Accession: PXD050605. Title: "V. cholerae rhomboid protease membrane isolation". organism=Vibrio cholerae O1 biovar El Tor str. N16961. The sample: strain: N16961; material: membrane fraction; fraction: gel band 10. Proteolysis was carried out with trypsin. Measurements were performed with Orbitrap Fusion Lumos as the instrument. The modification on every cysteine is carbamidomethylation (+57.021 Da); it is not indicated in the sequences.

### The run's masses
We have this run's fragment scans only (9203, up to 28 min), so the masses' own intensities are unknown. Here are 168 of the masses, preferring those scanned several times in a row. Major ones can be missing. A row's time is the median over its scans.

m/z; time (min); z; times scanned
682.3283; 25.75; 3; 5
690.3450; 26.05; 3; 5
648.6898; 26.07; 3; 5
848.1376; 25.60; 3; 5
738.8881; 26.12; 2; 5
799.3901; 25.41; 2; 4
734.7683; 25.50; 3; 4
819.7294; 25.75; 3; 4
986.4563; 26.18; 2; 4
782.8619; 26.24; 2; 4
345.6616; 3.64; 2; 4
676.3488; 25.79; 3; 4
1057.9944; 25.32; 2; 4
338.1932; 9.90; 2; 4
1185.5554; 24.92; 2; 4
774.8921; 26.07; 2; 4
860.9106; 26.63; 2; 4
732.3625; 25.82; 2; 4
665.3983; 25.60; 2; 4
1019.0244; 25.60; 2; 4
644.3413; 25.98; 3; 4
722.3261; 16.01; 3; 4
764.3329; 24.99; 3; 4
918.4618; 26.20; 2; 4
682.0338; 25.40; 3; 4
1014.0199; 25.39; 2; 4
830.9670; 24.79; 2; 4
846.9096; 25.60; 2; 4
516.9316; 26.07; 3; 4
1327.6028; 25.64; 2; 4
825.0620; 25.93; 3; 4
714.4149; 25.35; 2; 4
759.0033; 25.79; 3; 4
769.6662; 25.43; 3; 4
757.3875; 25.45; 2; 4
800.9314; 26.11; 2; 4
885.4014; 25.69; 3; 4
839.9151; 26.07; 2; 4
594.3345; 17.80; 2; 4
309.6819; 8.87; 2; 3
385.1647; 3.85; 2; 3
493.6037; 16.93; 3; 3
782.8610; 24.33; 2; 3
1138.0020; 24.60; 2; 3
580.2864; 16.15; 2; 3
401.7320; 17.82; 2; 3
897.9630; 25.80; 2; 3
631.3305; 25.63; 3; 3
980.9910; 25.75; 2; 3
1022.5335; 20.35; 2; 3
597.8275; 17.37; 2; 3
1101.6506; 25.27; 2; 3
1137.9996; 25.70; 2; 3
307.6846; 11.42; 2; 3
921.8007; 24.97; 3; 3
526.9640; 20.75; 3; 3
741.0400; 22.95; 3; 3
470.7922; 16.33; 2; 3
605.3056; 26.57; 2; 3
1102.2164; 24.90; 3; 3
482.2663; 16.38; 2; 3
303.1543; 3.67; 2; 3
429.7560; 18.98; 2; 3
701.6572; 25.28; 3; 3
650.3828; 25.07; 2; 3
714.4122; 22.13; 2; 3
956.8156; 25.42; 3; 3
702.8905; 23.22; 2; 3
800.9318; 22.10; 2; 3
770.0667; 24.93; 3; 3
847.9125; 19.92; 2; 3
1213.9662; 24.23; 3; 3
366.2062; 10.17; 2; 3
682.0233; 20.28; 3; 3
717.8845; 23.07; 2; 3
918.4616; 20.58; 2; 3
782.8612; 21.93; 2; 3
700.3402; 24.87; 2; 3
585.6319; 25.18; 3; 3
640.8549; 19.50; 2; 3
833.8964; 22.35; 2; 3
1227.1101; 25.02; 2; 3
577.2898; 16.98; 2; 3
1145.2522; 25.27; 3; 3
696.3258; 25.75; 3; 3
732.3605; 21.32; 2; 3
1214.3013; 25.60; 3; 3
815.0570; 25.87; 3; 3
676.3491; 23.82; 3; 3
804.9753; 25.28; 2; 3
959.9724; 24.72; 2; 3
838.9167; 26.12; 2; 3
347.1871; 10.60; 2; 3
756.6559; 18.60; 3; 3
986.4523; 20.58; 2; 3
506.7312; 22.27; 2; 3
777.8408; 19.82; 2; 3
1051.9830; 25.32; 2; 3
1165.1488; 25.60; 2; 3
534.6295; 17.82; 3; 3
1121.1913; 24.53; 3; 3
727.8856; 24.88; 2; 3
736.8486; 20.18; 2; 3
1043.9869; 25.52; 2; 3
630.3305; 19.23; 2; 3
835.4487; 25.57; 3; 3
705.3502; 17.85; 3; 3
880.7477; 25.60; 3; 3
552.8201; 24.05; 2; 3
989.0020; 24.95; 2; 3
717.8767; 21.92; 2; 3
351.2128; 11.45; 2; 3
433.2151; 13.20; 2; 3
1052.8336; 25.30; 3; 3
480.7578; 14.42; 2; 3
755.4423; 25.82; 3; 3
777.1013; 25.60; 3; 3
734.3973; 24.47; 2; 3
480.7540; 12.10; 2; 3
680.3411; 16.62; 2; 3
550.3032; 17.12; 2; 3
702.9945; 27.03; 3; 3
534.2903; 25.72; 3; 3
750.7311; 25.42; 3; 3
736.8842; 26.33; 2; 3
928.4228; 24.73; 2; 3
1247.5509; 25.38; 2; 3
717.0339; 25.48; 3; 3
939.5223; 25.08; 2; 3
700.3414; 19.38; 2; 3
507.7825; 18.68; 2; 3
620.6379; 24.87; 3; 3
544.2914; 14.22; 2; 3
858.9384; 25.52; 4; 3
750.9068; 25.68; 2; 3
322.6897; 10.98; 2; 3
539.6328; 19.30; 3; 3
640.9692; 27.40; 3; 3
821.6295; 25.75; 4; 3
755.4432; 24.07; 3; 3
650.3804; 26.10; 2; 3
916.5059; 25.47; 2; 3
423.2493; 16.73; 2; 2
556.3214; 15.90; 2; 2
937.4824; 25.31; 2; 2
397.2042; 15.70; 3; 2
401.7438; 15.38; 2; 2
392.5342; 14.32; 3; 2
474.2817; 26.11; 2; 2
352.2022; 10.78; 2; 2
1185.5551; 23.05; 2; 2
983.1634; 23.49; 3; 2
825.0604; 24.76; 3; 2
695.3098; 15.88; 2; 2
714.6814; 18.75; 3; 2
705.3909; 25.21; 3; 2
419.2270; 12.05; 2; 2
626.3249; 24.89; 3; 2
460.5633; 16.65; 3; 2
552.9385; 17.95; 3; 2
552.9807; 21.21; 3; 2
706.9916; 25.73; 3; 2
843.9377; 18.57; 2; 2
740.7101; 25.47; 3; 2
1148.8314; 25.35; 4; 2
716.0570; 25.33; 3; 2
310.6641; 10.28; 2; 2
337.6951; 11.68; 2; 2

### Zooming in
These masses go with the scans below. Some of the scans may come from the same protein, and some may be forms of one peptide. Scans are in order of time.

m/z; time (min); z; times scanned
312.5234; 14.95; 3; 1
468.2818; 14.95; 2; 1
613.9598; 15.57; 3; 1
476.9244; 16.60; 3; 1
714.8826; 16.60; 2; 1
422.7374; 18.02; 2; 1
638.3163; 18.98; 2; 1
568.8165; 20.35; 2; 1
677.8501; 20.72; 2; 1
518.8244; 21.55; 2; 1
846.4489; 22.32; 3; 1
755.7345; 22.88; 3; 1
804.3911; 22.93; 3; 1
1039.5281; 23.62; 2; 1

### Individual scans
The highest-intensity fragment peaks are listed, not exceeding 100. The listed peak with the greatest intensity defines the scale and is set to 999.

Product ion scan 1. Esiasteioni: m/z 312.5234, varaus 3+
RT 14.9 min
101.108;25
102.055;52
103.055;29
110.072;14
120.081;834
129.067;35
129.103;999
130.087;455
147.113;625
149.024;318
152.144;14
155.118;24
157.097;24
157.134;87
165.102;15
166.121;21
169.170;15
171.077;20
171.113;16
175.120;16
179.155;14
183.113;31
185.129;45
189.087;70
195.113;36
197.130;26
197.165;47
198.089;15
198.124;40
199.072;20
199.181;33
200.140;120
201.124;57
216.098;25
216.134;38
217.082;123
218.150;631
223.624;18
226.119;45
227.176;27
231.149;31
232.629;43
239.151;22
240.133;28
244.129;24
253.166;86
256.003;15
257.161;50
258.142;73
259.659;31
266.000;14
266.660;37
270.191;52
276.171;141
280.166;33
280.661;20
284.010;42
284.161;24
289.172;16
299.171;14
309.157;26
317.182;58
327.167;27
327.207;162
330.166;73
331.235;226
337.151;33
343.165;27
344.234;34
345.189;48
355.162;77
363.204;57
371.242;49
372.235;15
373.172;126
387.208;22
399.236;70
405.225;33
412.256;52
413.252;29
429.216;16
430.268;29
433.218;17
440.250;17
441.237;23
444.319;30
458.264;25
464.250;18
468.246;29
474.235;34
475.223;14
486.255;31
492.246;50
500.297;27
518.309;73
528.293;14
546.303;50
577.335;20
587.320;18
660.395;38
Candidate: FKSELLAK [99%]
Fragment assignments: 101.108 is immonium K, 102.055 is immonium E, 120.081 is immonium F, 129.103 is y1-H2O, 130.087 is y1-NH3, 147.113 is y1, 157.134 is int LA-CO, 166.121 is y3++, 185.129 is int LA, 189.087 is int SE-CO, 198.124 is int KS-H2O, 199.072 is int SE-H2O, 199.181 is int LL-CO, 200.140 is y2-H2O, 201.124 is y2-NH3, 216.134 is int KS, 217.082 is int SE, 218.150 is y2, 227.176 is int LL, 276.171 is b2, 330.166 is int SEL, 331.235 is y3, 363.204 is b3, 444.319 is y4, 458.264 is int KSEL, 464.250 is a4, 474.235 is b4-H2O, 475.223 is b4-NH3, 492.246 is b4, 587.320 is b5-H2O, 660.395 is y6

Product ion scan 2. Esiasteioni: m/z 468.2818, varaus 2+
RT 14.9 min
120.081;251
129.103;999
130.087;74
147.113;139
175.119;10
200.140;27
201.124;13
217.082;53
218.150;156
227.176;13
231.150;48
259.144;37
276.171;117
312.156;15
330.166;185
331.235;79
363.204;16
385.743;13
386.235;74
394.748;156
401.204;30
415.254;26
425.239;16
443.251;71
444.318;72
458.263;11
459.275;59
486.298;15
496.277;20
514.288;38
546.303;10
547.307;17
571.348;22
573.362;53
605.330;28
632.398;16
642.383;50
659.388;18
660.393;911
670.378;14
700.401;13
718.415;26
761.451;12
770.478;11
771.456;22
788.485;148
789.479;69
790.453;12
The same neutral mass as scan 1, at another charge and at about the same time. The peaks in common include that scan's b2, b3, y1, y2, y3, y4 and y6.
Candidate: FKSELLAK [99%]
Fragment assignments: 120.081 is immonium F, 129.103 is y1-H2O, 130.087 is y1-NH3, 147.113 is y1, 200.140 is y2-H2O, 201.124 is y2-NH3, 217.082 is int SE, 218.150 is y2, 227.176 is int LL, 259.144 is b2-NH3, 276.171 is b2, 312.156 is int SEL-H2O, 330.166 is int SEL, 331.235 is y3, 363.204 is b3, 385.743 is y7-H2O++, 386.235 is y7-NH3++, 394.748 is y7++, 443.251 is int SELL, 444.318 is y4, 458.263 is int KSEL, 459.275 is p-H2O++, 573.362 is y5, 605.330 is b5, 642.383 is y6-H2O, 660.393 is y6, 700.401 is b6-H2O, 718.415 is b6, 770.478 is y7-H2O, 771.456 is y7-NH3, 788.485 is y7

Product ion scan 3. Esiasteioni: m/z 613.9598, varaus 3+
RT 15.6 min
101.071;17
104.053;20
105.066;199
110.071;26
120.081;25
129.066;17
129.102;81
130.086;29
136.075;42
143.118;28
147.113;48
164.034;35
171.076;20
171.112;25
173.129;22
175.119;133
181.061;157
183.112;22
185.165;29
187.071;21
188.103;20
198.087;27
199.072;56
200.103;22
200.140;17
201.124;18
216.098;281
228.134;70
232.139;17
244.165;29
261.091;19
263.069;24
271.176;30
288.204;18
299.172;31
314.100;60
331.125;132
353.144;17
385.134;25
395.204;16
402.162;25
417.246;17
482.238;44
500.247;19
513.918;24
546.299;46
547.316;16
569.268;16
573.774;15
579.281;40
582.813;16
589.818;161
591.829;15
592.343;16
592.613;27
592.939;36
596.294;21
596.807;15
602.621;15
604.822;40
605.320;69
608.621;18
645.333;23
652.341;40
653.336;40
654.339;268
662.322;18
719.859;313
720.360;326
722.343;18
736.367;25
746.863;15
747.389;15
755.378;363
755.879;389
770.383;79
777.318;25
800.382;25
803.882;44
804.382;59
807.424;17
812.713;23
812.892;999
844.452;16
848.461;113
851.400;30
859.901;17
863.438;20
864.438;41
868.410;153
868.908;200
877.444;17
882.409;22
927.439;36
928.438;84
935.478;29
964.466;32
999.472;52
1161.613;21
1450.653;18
Candidate: SQDAMESSRPYAQTIR [99%]
Fragment assignments: 101.071 is immonium Q, 104.053 is immonium M, 136.075 is immonium Y, 175.119 is y1, 187.071 is int DA, 188.103 is a2, 198.087 is b2-H2O, 199.072 is b2-NH3, 200.103 is int AQ, 216.098 is b2, 261.091 is int ME, 271.176 is y2-NH3, 288.204 is y2, 314.100 is b3-NH3, 331.125 is b3, 385.134 is b4-NH3, 402.162 is b4, 546.299 is y9++, 589.818 is y10++, 645.333 is y11-H2O++, 654.339 is y11++, 719.859 is y12++, 720.360 is y12++ isotope, 746.863 is y13-NH3++, 755.378 is y13++, 755.879 is y13++ isotope, 803.882 is y14-H2O++, 804.382 is y14-NH3++, 812.892 is y14++, 848.461 is y7, 868.410 is y15-NH3++, 868.908 is y15-NH3++ isotope, 1161.613 is y10-NH3
Probably mixed in: GAVAGAM[+15.9949]GISYGR (2+), giving 129.066 is b2, 228.134 is b3, 232.139 is y2, 299.172 is b4, 395.204 is y3, 482.238 is y4, 652.341 is y6, 927.439 is y9

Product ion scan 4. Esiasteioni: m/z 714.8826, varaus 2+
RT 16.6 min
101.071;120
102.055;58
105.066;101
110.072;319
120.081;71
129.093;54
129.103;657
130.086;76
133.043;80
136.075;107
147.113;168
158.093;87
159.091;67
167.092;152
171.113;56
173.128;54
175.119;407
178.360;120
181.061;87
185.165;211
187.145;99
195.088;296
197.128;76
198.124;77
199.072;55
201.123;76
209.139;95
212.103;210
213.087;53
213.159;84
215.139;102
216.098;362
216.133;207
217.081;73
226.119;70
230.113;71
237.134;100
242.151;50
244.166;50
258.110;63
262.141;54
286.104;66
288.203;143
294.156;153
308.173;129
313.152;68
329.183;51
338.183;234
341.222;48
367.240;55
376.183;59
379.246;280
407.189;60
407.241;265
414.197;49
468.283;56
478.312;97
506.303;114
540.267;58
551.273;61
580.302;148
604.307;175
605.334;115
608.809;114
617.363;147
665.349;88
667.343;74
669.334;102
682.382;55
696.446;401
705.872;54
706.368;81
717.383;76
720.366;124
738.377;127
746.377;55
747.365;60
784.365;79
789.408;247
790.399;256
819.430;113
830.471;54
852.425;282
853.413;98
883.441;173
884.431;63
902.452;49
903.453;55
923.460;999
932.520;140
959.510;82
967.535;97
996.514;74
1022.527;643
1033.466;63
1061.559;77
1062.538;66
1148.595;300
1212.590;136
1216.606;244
Candidate: VIGHVANASLEYR [99%]
Fragment assignments: 102.055 is immonium E, 110.072 is immonium H, 136.075 is immonium Y, 158.093 is y1-NH3, 175.119 is y1, 185.165 is a2, 213.159 is b2, 294.156 is int GHV, 308.173 is int IGH, 338.183 is y2, 379.246 is a4, 407.241 is b4, 478.312 is a5, 506.303 is b5, 608.809 is y11++, 665.349 is y12++, 667.343 is y5, 705.872 is p-H2O++, 706.368 is p-NH3++, 720.366 is y6-H2O, 738.377 is y6, 852.425 is y7, 923.460 is y8, 1022.527 is y9, 1216.606 is y11

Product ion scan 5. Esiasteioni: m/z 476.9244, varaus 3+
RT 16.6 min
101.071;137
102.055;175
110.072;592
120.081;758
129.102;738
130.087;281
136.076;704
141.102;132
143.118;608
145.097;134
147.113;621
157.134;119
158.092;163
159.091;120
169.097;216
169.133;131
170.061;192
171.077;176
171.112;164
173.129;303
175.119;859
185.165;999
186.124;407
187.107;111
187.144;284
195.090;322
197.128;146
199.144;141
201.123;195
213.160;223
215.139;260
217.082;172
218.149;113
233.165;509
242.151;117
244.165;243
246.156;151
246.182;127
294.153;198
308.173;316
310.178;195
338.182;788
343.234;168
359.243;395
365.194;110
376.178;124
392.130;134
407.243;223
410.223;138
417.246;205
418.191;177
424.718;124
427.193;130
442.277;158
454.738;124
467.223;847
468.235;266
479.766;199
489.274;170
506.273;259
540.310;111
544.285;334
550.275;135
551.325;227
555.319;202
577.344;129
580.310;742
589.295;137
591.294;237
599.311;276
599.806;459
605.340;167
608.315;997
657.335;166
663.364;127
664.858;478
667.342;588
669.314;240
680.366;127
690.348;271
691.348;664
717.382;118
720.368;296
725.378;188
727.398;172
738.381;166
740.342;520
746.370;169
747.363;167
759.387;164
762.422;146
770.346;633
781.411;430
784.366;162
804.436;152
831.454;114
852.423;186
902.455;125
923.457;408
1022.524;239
Same neutral mass as scan 4, in a different charge state and at about the same time. Shared peaks include that scan's b4, y1, y2, y5, y6, y7, y8 and y9.
Candidate: VIGHVANASLEYR [99%]
Fragment assignments: 102.055 is immonium E, 110.072 is immonium H, 136.076 is immonium Y, 158.092 is y1-NH3, 175.119 is y1, 185.165 is a2, 213.160 is b2, 308.173 is int IGH, 338.182 is y2, 365.194 is int GHVA, 407.243 is b4, 467.223 is y3, 577.344 is b6, 580.310 is y4, 599.806 is y11-H2O++, 667.342 is y5, 720.368 is y6-H2O, 738.381 is y6, 762.422 is b8, 831.454 is b9-H2O, 852.423 is y7, 923.457 is y8, 1022.524 is y9

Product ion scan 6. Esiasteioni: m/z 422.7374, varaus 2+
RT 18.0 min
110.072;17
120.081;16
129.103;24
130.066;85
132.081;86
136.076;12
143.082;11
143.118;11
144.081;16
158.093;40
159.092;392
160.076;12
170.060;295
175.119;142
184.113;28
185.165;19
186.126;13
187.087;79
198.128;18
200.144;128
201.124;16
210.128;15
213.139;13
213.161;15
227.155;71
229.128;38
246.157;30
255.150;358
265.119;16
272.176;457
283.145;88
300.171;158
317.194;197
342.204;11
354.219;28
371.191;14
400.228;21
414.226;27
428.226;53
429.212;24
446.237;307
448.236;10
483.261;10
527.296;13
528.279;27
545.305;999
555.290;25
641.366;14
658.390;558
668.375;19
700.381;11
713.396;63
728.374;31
Candidate: WLVEAAR [99%]
Fragment assignments: 143.082 is int AA, 158.093 is y1-NH3, 159.092 is immonium W, 175.119 is y1, 185.165 is int LV-CO, 213.161 is int LV, 229.128 is y2-NH3, 246.157 is y2, 272.176 is a2, 300.171 is b2, 317.194 is y3, 342.204 is int LVE, 371.191 is int VEAA, 414.226 is p-NH3++, 428.226 is y4-H2O, 429.212 is y4-NH3, 446.237 is y4, 527.296 is y5-H2O, 528.279 is b4, 545.305 is y5, 641.366 is y6-NH3, 658.390 is y6

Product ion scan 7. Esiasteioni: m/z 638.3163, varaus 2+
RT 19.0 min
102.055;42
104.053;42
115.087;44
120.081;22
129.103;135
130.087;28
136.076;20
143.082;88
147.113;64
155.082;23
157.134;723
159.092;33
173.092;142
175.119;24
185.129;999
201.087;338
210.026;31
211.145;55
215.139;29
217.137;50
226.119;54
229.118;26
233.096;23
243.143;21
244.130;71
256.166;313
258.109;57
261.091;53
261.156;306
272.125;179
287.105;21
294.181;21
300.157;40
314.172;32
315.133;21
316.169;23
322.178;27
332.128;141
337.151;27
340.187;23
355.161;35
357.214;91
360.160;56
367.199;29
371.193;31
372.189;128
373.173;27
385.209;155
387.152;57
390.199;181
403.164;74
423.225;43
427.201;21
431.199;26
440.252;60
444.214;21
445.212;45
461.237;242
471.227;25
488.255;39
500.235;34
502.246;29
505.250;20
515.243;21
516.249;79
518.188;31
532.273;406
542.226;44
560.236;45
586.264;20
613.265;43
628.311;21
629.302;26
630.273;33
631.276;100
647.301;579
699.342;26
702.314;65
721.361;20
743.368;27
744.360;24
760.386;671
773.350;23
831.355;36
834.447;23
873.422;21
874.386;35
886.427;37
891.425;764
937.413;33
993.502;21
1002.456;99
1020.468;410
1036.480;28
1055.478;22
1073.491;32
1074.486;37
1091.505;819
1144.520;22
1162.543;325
Candidate: LAAEMLDAAENK [99%]
Fragment assignments: 102.055 is immonium E, 104.053 is immonium M, 115.087 is int AA-CO, 129.103 is y1-H2O, 130.087 is y1-NH3, 143.082 is int AA, 147.113 is y1, 157.134 is a2, 173.092 is int AE-CO, 185.129 is b2, 201.087 is int AE, 229.118 is int LD, 233.096 is int EM-CO, 243.143 is y2-H2O, 244.130 is y2-NH3, 256.166 is b3, 258.109 is int DAA, 261.091 is int EM, 261.156 is y2, 272.125 is int AAE, 300.157 is int LDA, 315.133 is int AEN, 332.128 is int AEM, 357.214 is a4, 360.160 is int MLD, 367.199 is b4-H2O, 371.193 is int LDAA, 372.189 is y3-H2O, 373.173 is y3-NH3, 385.209 is b4, 387.152 is int DAAE, 390.199 is y3, 403.164 is int AAEM, 431.199 is int MLDA, 444.214 is y4-NH3, 445.212 is int AEML, 461.237 is y4, 488.255 is a5, 515.243 is y5-NH3, 516.249 is b5, 532.273 is y5, 630.273 is y6-NH3, 647.301 is y6, 744.360 is b7, 760.386 is y7, 873.422 is y8-H2O, 886.427 is b9, 891.425 is y8, 1002.456 is y9-H2O, 1020.468 is y9, 1073.491 is y10-H2O, 1074.486 is y10-NH3, 1091.505 is y10, 1162.543 is y11

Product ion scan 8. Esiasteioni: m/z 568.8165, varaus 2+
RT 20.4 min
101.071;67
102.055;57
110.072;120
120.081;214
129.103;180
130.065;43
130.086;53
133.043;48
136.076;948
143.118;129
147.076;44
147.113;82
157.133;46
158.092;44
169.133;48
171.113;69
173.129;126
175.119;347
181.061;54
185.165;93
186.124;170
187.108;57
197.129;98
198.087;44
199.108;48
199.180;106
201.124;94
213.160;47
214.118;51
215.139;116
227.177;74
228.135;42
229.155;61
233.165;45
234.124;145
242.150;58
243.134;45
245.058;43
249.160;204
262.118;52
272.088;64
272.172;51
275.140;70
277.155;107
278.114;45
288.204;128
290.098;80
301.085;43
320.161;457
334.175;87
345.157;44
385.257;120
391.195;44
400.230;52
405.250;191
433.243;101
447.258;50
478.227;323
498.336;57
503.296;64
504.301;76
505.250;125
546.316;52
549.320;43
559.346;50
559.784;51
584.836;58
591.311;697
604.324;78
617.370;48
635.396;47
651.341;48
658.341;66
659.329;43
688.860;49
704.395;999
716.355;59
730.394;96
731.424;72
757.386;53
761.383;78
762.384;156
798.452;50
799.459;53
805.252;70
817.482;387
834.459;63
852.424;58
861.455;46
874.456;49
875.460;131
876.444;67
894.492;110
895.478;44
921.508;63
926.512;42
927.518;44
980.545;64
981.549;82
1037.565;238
Candidate: VGYIIISTDR [99%]
Fragment assignments: 129.103 is a2, 136.076 is immonium Y, 158.092 is y1-NH3, 173.129 is int IS-CO, 175.119 is y1, 199.180 is int II-CO, 201.124 is int IS, 227.177 is int II, 249.160 is int YI-CO, 277.155 is int YI, 320.161 is b3, 334.175 is int GYI, 391.195 is y3, 405.250 is a4, 433.243 is b4, 447.258 is int GYII, 478.227 is y4, 591.311 is y5, 704.395 is y6, 817.482 is y7, 980.545 is y8, 1037.565 is y9

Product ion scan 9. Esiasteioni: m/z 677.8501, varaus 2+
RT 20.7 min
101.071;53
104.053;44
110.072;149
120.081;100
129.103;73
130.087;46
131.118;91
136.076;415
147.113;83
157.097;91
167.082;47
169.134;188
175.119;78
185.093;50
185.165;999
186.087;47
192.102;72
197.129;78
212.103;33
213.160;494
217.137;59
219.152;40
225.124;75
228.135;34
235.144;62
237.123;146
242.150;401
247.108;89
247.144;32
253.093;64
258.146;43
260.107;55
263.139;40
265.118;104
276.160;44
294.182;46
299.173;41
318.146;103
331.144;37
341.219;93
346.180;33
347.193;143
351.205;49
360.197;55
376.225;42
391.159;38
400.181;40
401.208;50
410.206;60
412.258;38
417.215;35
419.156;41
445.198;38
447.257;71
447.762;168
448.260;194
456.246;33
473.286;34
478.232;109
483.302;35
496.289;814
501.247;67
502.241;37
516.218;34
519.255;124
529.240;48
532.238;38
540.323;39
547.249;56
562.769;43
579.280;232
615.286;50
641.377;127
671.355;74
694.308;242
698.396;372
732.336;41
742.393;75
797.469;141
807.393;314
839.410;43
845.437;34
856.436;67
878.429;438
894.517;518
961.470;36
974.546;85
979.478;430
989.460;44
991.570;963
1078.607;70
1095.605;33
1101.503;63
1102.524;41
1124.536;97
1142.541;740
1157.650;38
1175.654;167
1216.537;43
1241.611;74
Candidate: IVYTALDTMAEK [99%]
Fragment assignments: 104.053 is immonium M, 129.103 is y1-H2O, 130.087 is y1-NH3, 136.076 is immonium Y, 147.113 is y1, 185.165 is a2, 213.160 is b2, 258.146 is y2-H2O, 347.193 is y3, 376.225 is b3, 478.232 is y4, 562.769 is y10-H2O++, 579.280 is y5, 694.308 is y6, 807.393 is y7, 878.429 is y8, 961.470 is y9-H2O, 979.478 is y9, 1124.536 is y10-H2O, 1142.541 is y10, 1241.611 is y11
Probably mixed in: LQVAAGMANPSPPVGPALGQR (3+), giving 175.119 is y1, 242.150 is b2, 341.219 is b3, 360.197 is y3, 412.258 is b4, 473.286 is y4, 641.377 is y6, 671.355 is b7, 698.396 is y7, 742.393 is b8, 797.469 is y8, 856.436 is b9, 894.517 is y9, 991.570 is y10, 1078.607 is y11, 1175.654 is y12

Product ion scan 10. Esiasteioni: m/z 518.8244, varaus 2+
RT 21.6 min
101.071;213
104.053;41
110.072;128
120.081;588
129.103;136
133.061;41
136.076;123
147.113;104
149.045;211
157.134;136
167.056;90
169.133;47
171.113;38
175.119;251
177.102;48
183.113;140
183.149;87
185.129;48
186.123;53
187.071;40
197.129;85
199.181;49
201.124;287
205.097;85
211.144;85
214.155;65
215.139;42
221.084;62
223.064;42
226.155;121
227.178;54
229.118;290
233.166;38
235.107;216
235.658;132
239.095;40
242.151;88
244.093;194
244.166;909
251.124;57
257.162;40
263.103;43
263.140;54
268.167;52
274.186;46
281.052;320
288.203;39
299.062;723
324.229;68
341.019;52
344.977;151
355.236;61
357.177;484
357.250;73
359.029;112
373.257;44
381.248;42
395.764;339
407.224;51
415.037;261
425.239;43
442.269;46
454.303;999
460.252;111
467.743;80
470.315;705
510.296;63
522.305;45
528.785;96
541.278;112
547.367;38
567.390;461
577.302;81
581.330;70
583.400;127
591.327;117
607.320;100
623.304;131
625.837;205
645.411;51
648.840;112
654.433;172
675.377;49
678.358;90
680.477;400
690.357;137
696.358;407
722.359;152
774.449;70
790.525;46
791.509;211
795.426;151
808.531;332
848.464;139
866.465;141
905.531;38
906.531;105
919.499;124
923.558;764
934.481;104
Candidate: IDQLLPLPK [99%]
Fragment assignments: 101.071 is immonium Q, 129.103 is y1-H2O, 147.113 is y1, 201.124 is a2, 226.155 is y2-H2O, 229.118 is b2, 244.166 is y2, 324.229 is int LLP, 355.236 is int QLL, 357.177 is b3, 357.250 is y3, 454.303 is y4, 567.390 is y5, 680.477 is y6, 791.509 is y7-NH3, 808.531 is y7, 906.531 is y8-NH3, 923.558 is y8

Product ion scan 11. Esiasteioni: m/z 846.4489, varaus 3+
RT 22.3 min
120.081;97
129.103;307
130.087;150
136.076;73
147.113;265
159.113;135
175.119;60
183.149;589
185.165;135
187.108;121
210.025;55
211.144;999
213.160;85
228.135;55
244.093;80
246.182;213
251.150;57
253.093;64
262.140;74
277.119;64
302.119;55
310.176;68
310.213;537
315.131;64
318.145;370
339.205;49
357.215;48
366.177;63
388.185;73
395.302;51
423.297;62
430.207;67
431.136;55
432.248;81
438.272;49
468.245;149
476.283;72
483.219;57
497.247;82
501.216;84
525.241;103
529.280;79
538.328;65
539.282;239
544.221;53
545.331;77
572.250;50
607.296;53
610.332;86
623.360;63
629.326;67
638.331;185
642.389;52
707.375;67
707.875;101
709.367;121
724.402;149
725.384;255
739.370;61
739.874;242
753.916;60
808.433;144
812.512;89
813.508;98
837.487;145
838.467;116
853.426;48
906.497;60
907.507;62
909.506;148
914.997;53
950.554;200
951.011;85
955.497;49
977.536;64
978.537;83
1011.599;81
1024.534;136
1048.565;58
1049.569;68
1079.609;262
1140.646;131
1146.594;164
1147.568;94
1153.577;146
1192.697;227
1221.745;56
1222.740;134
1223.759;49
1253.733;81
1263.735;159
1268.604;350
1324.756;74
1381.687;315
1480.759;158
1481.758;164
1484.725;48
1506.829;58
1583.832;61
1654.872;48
Candidate: SGKDHLAVFEEALENVRPAVEVK [99%]
Fragment assignments: 120.081 is immonium F, 129.103 is y1-H2O, 130.087 is y1-NH3, 147.113 is y1, 246.182 is y2, 357.215 is y3-H2O, 388.185 is b4, 497.247 is a5, 525.241 is b5, 545.331 is y5, 607.296 is b11++, 610.332 is a6, 638.331 is b6, 642.389 is y6, 709.367 is b7, 808.433 is b8, 906.497 is y16-NH3++, 914.997 is y16++, 955.497 is b9, 1011.599 is y9, 1140.646 is y10, 1146.594 is b21++, 1253.733 is y11, 1324.756 is y12

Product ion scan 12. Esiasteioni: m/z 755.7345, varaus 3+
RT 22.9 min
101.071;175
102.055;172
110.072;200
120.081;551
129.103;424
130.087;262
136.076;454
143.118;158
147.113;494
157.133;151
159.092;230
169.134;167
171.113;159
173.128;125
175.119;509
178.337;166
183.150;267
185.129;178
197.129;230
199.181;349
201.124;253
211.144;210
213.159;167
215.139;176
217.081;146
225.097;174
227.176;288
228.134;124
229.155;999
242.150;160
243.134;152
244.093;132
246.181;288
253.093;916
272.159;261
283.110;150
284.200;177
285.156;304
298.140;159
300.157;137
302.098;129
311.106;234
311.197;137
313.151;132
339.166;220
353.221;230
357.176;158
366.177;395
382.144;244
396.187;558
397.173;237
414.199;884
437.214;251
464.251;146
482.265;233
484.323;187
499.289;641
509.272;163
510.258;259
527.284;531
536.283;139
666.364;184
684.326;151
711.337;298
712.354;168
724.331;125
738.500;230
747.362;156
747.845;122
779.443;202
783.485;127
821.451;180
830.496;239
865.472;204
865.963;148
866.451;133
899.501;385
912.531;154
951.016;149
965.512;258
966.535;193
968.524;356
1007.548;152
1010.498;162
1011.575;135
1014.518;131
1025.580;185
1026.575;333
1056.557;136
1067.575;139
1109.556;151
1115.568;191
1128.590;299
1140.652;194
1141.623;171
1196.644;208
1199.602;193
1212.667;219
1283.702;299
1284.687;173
Relative to scan 11, this peptide measures about 272.14 Da lighter. Shared peaks include that scan's y1 and y2. Moved by the same mass: scan 11's b5 to 253.093 (b2 here), b7 to 437.214 (b4 here), b8 to 536.283 (b5 here).
Candidate: DHLAVFEEALENVRPAVEVK [90%]
Fragment assignments: 102.055 is immonium E, 110.072 is immonium H, 120.081 is immonium F, 129.103 is y1-H2O, 130.087 is y1-NH3, 147.113 is y1, 225.097 is a2, 229.155 is y2-NH3, 246.181 is y2, 253.093 is b2, 300.157 is int AVE, 339.166 is int LEN-H2O, 357.176 is int LEN, 366.177 is b3, 437.214 is b4, 536.283 is b5

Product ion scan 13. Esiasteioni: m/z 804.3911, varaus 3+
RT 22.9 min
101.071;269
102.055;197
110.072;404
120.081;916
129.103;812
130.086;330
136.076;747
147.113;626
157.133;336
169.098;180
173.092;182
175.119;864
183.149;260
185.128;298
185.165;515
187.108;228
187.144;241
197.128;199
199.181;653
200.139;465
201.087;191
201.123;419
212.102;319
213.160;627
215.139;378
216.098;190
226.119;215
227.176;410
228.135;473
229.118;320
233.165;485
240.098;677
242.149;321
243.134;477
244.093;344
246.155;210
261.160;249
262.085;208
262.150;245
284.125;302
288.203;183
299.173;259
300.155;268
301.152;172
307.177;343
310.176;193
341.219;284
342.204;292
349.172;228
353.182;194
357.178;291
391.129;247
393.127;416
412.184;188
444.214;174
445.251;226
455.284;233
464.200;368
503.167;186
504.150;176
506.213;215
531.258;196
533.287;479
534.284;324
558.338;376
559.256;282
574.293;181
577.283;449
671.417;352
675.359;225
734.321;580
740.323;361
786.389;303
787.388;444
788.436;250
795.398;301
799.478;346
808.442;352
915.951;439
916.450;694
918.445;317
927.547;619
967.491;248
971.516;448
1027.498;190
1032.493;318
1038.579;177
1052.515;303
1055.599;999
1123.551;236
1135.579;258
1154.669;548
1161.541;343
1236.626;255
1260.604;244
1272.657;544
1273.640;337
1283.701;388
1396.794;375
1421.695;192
Candidate: FIESQVYQGVVENLACEQAAR [99%]
Fragment assignments: 101.071 is immonium Q, 102.055 is immonium E, 120.081 is immonium F, 136.076 is immonium Y, 175.119 is y1, 233.165 is a2, 246.155 is y2, 261.160 is b2, 445.251 is y4, 574.293 is y5, 734.321 is y6, 918.445 is y8, 1032.493 is y9, 1052.515 is b9, 1123.551 is y20-H2O++, 1161.541 is y10, 1260.604 is y11

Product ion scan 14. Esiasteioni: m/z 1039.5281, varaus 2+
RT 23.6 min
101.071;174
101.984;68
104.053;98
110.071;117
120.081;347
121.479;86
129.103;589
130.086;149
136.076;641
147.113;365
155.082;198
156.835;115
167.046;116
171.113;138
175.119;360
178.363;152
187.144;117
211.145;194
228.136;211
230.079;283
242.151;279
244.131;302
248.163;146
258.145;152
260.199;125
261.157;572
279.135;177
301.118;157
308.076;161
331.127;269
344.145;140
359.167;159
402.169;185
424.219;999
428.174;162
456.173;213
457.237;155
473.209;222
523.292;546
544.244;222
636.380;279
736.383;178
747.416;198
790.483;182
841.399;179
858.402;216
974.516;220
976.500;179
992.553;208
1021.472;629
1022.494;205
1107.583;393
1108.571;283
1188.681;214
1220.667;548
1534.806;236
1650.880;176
Candidate: AATDNASNLIDDLQLVYNK [99%]
Fragment assignments: 101.071 is immonium Q, 129.103 is y1-H2O, 130.086 is y1-NH3, 136.076 is immonium Y, 147.113 is y1, 228.136 is int NL, 230.079 is int DN, 242.151 is int LQ, 244.131 is b3, 261.157 is y2, 301.118 is int DNA, 331.127 is int TDN, 344.145 is int IDD, 402.169 is int ATDN, 424.219 is y3, 456.173 is b5-NH3, 457.237 is int LIDD, 473.209 is b5, 523.292 is y4, 544.244 is b6, 636.380 is y5, 747.416 is y6-NH3, 858.402 is b9, 974.516 is y8-H2O, 992.553 is y8, 1107.583 is y9, 1220.667 is y10, 1534.806 is y13

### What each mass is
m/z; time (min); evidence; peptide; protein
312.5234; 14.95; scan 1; FKSELLAK; rpsG
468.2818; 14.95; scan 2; FKSELLAK; rpsG
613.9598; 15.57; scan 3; SQDAMESSRPYAQTIR; atpG
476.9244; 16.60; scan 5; VIGHVANASLEYR; atpG
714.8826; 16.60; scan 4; VIGHVANASLEYR; atpG
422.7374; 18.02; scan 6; WLVEAAR; rpsG
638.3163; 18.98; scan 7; LAAEMLDAAENK; rpsG
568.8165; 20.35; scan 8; VGYIIISTDR; atpG
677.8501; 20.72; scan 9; IVYTALDTMAEK; rpsG
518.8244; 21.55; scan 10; IDQLLPLPK; atpG
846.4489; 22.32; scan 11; SGKDHLAVFEEALENVRPAVEVK; rpsG
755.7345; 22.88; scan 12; DHLAVFEEALENVRPAVEVK; rpsG
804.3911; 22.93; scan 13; FIESQVYQGVVENLACEQAAR; atpG
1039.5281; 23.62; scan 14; AATDNASNLIDDLQLVYNK; atpG

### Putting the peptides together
- Scans 1, 2, 6, 7, 9, 11 and 12: 6 peptides of Small ribosomal subunit protein uS7 (rpsG, Q9KUZ8). These scans cover residues 18-25, 42-76, 103-109 and 120-131 of its 156 residues.
- Scans 3, 4, 5, 8, 10, 13 and 14: 6 peptides of ATP synthase gamma chain (atpG, Q9KNH4). These scans cover residues 35-50, 52-64, 76-85, 185-193, 224-244 and 250-268 of its 288 residues.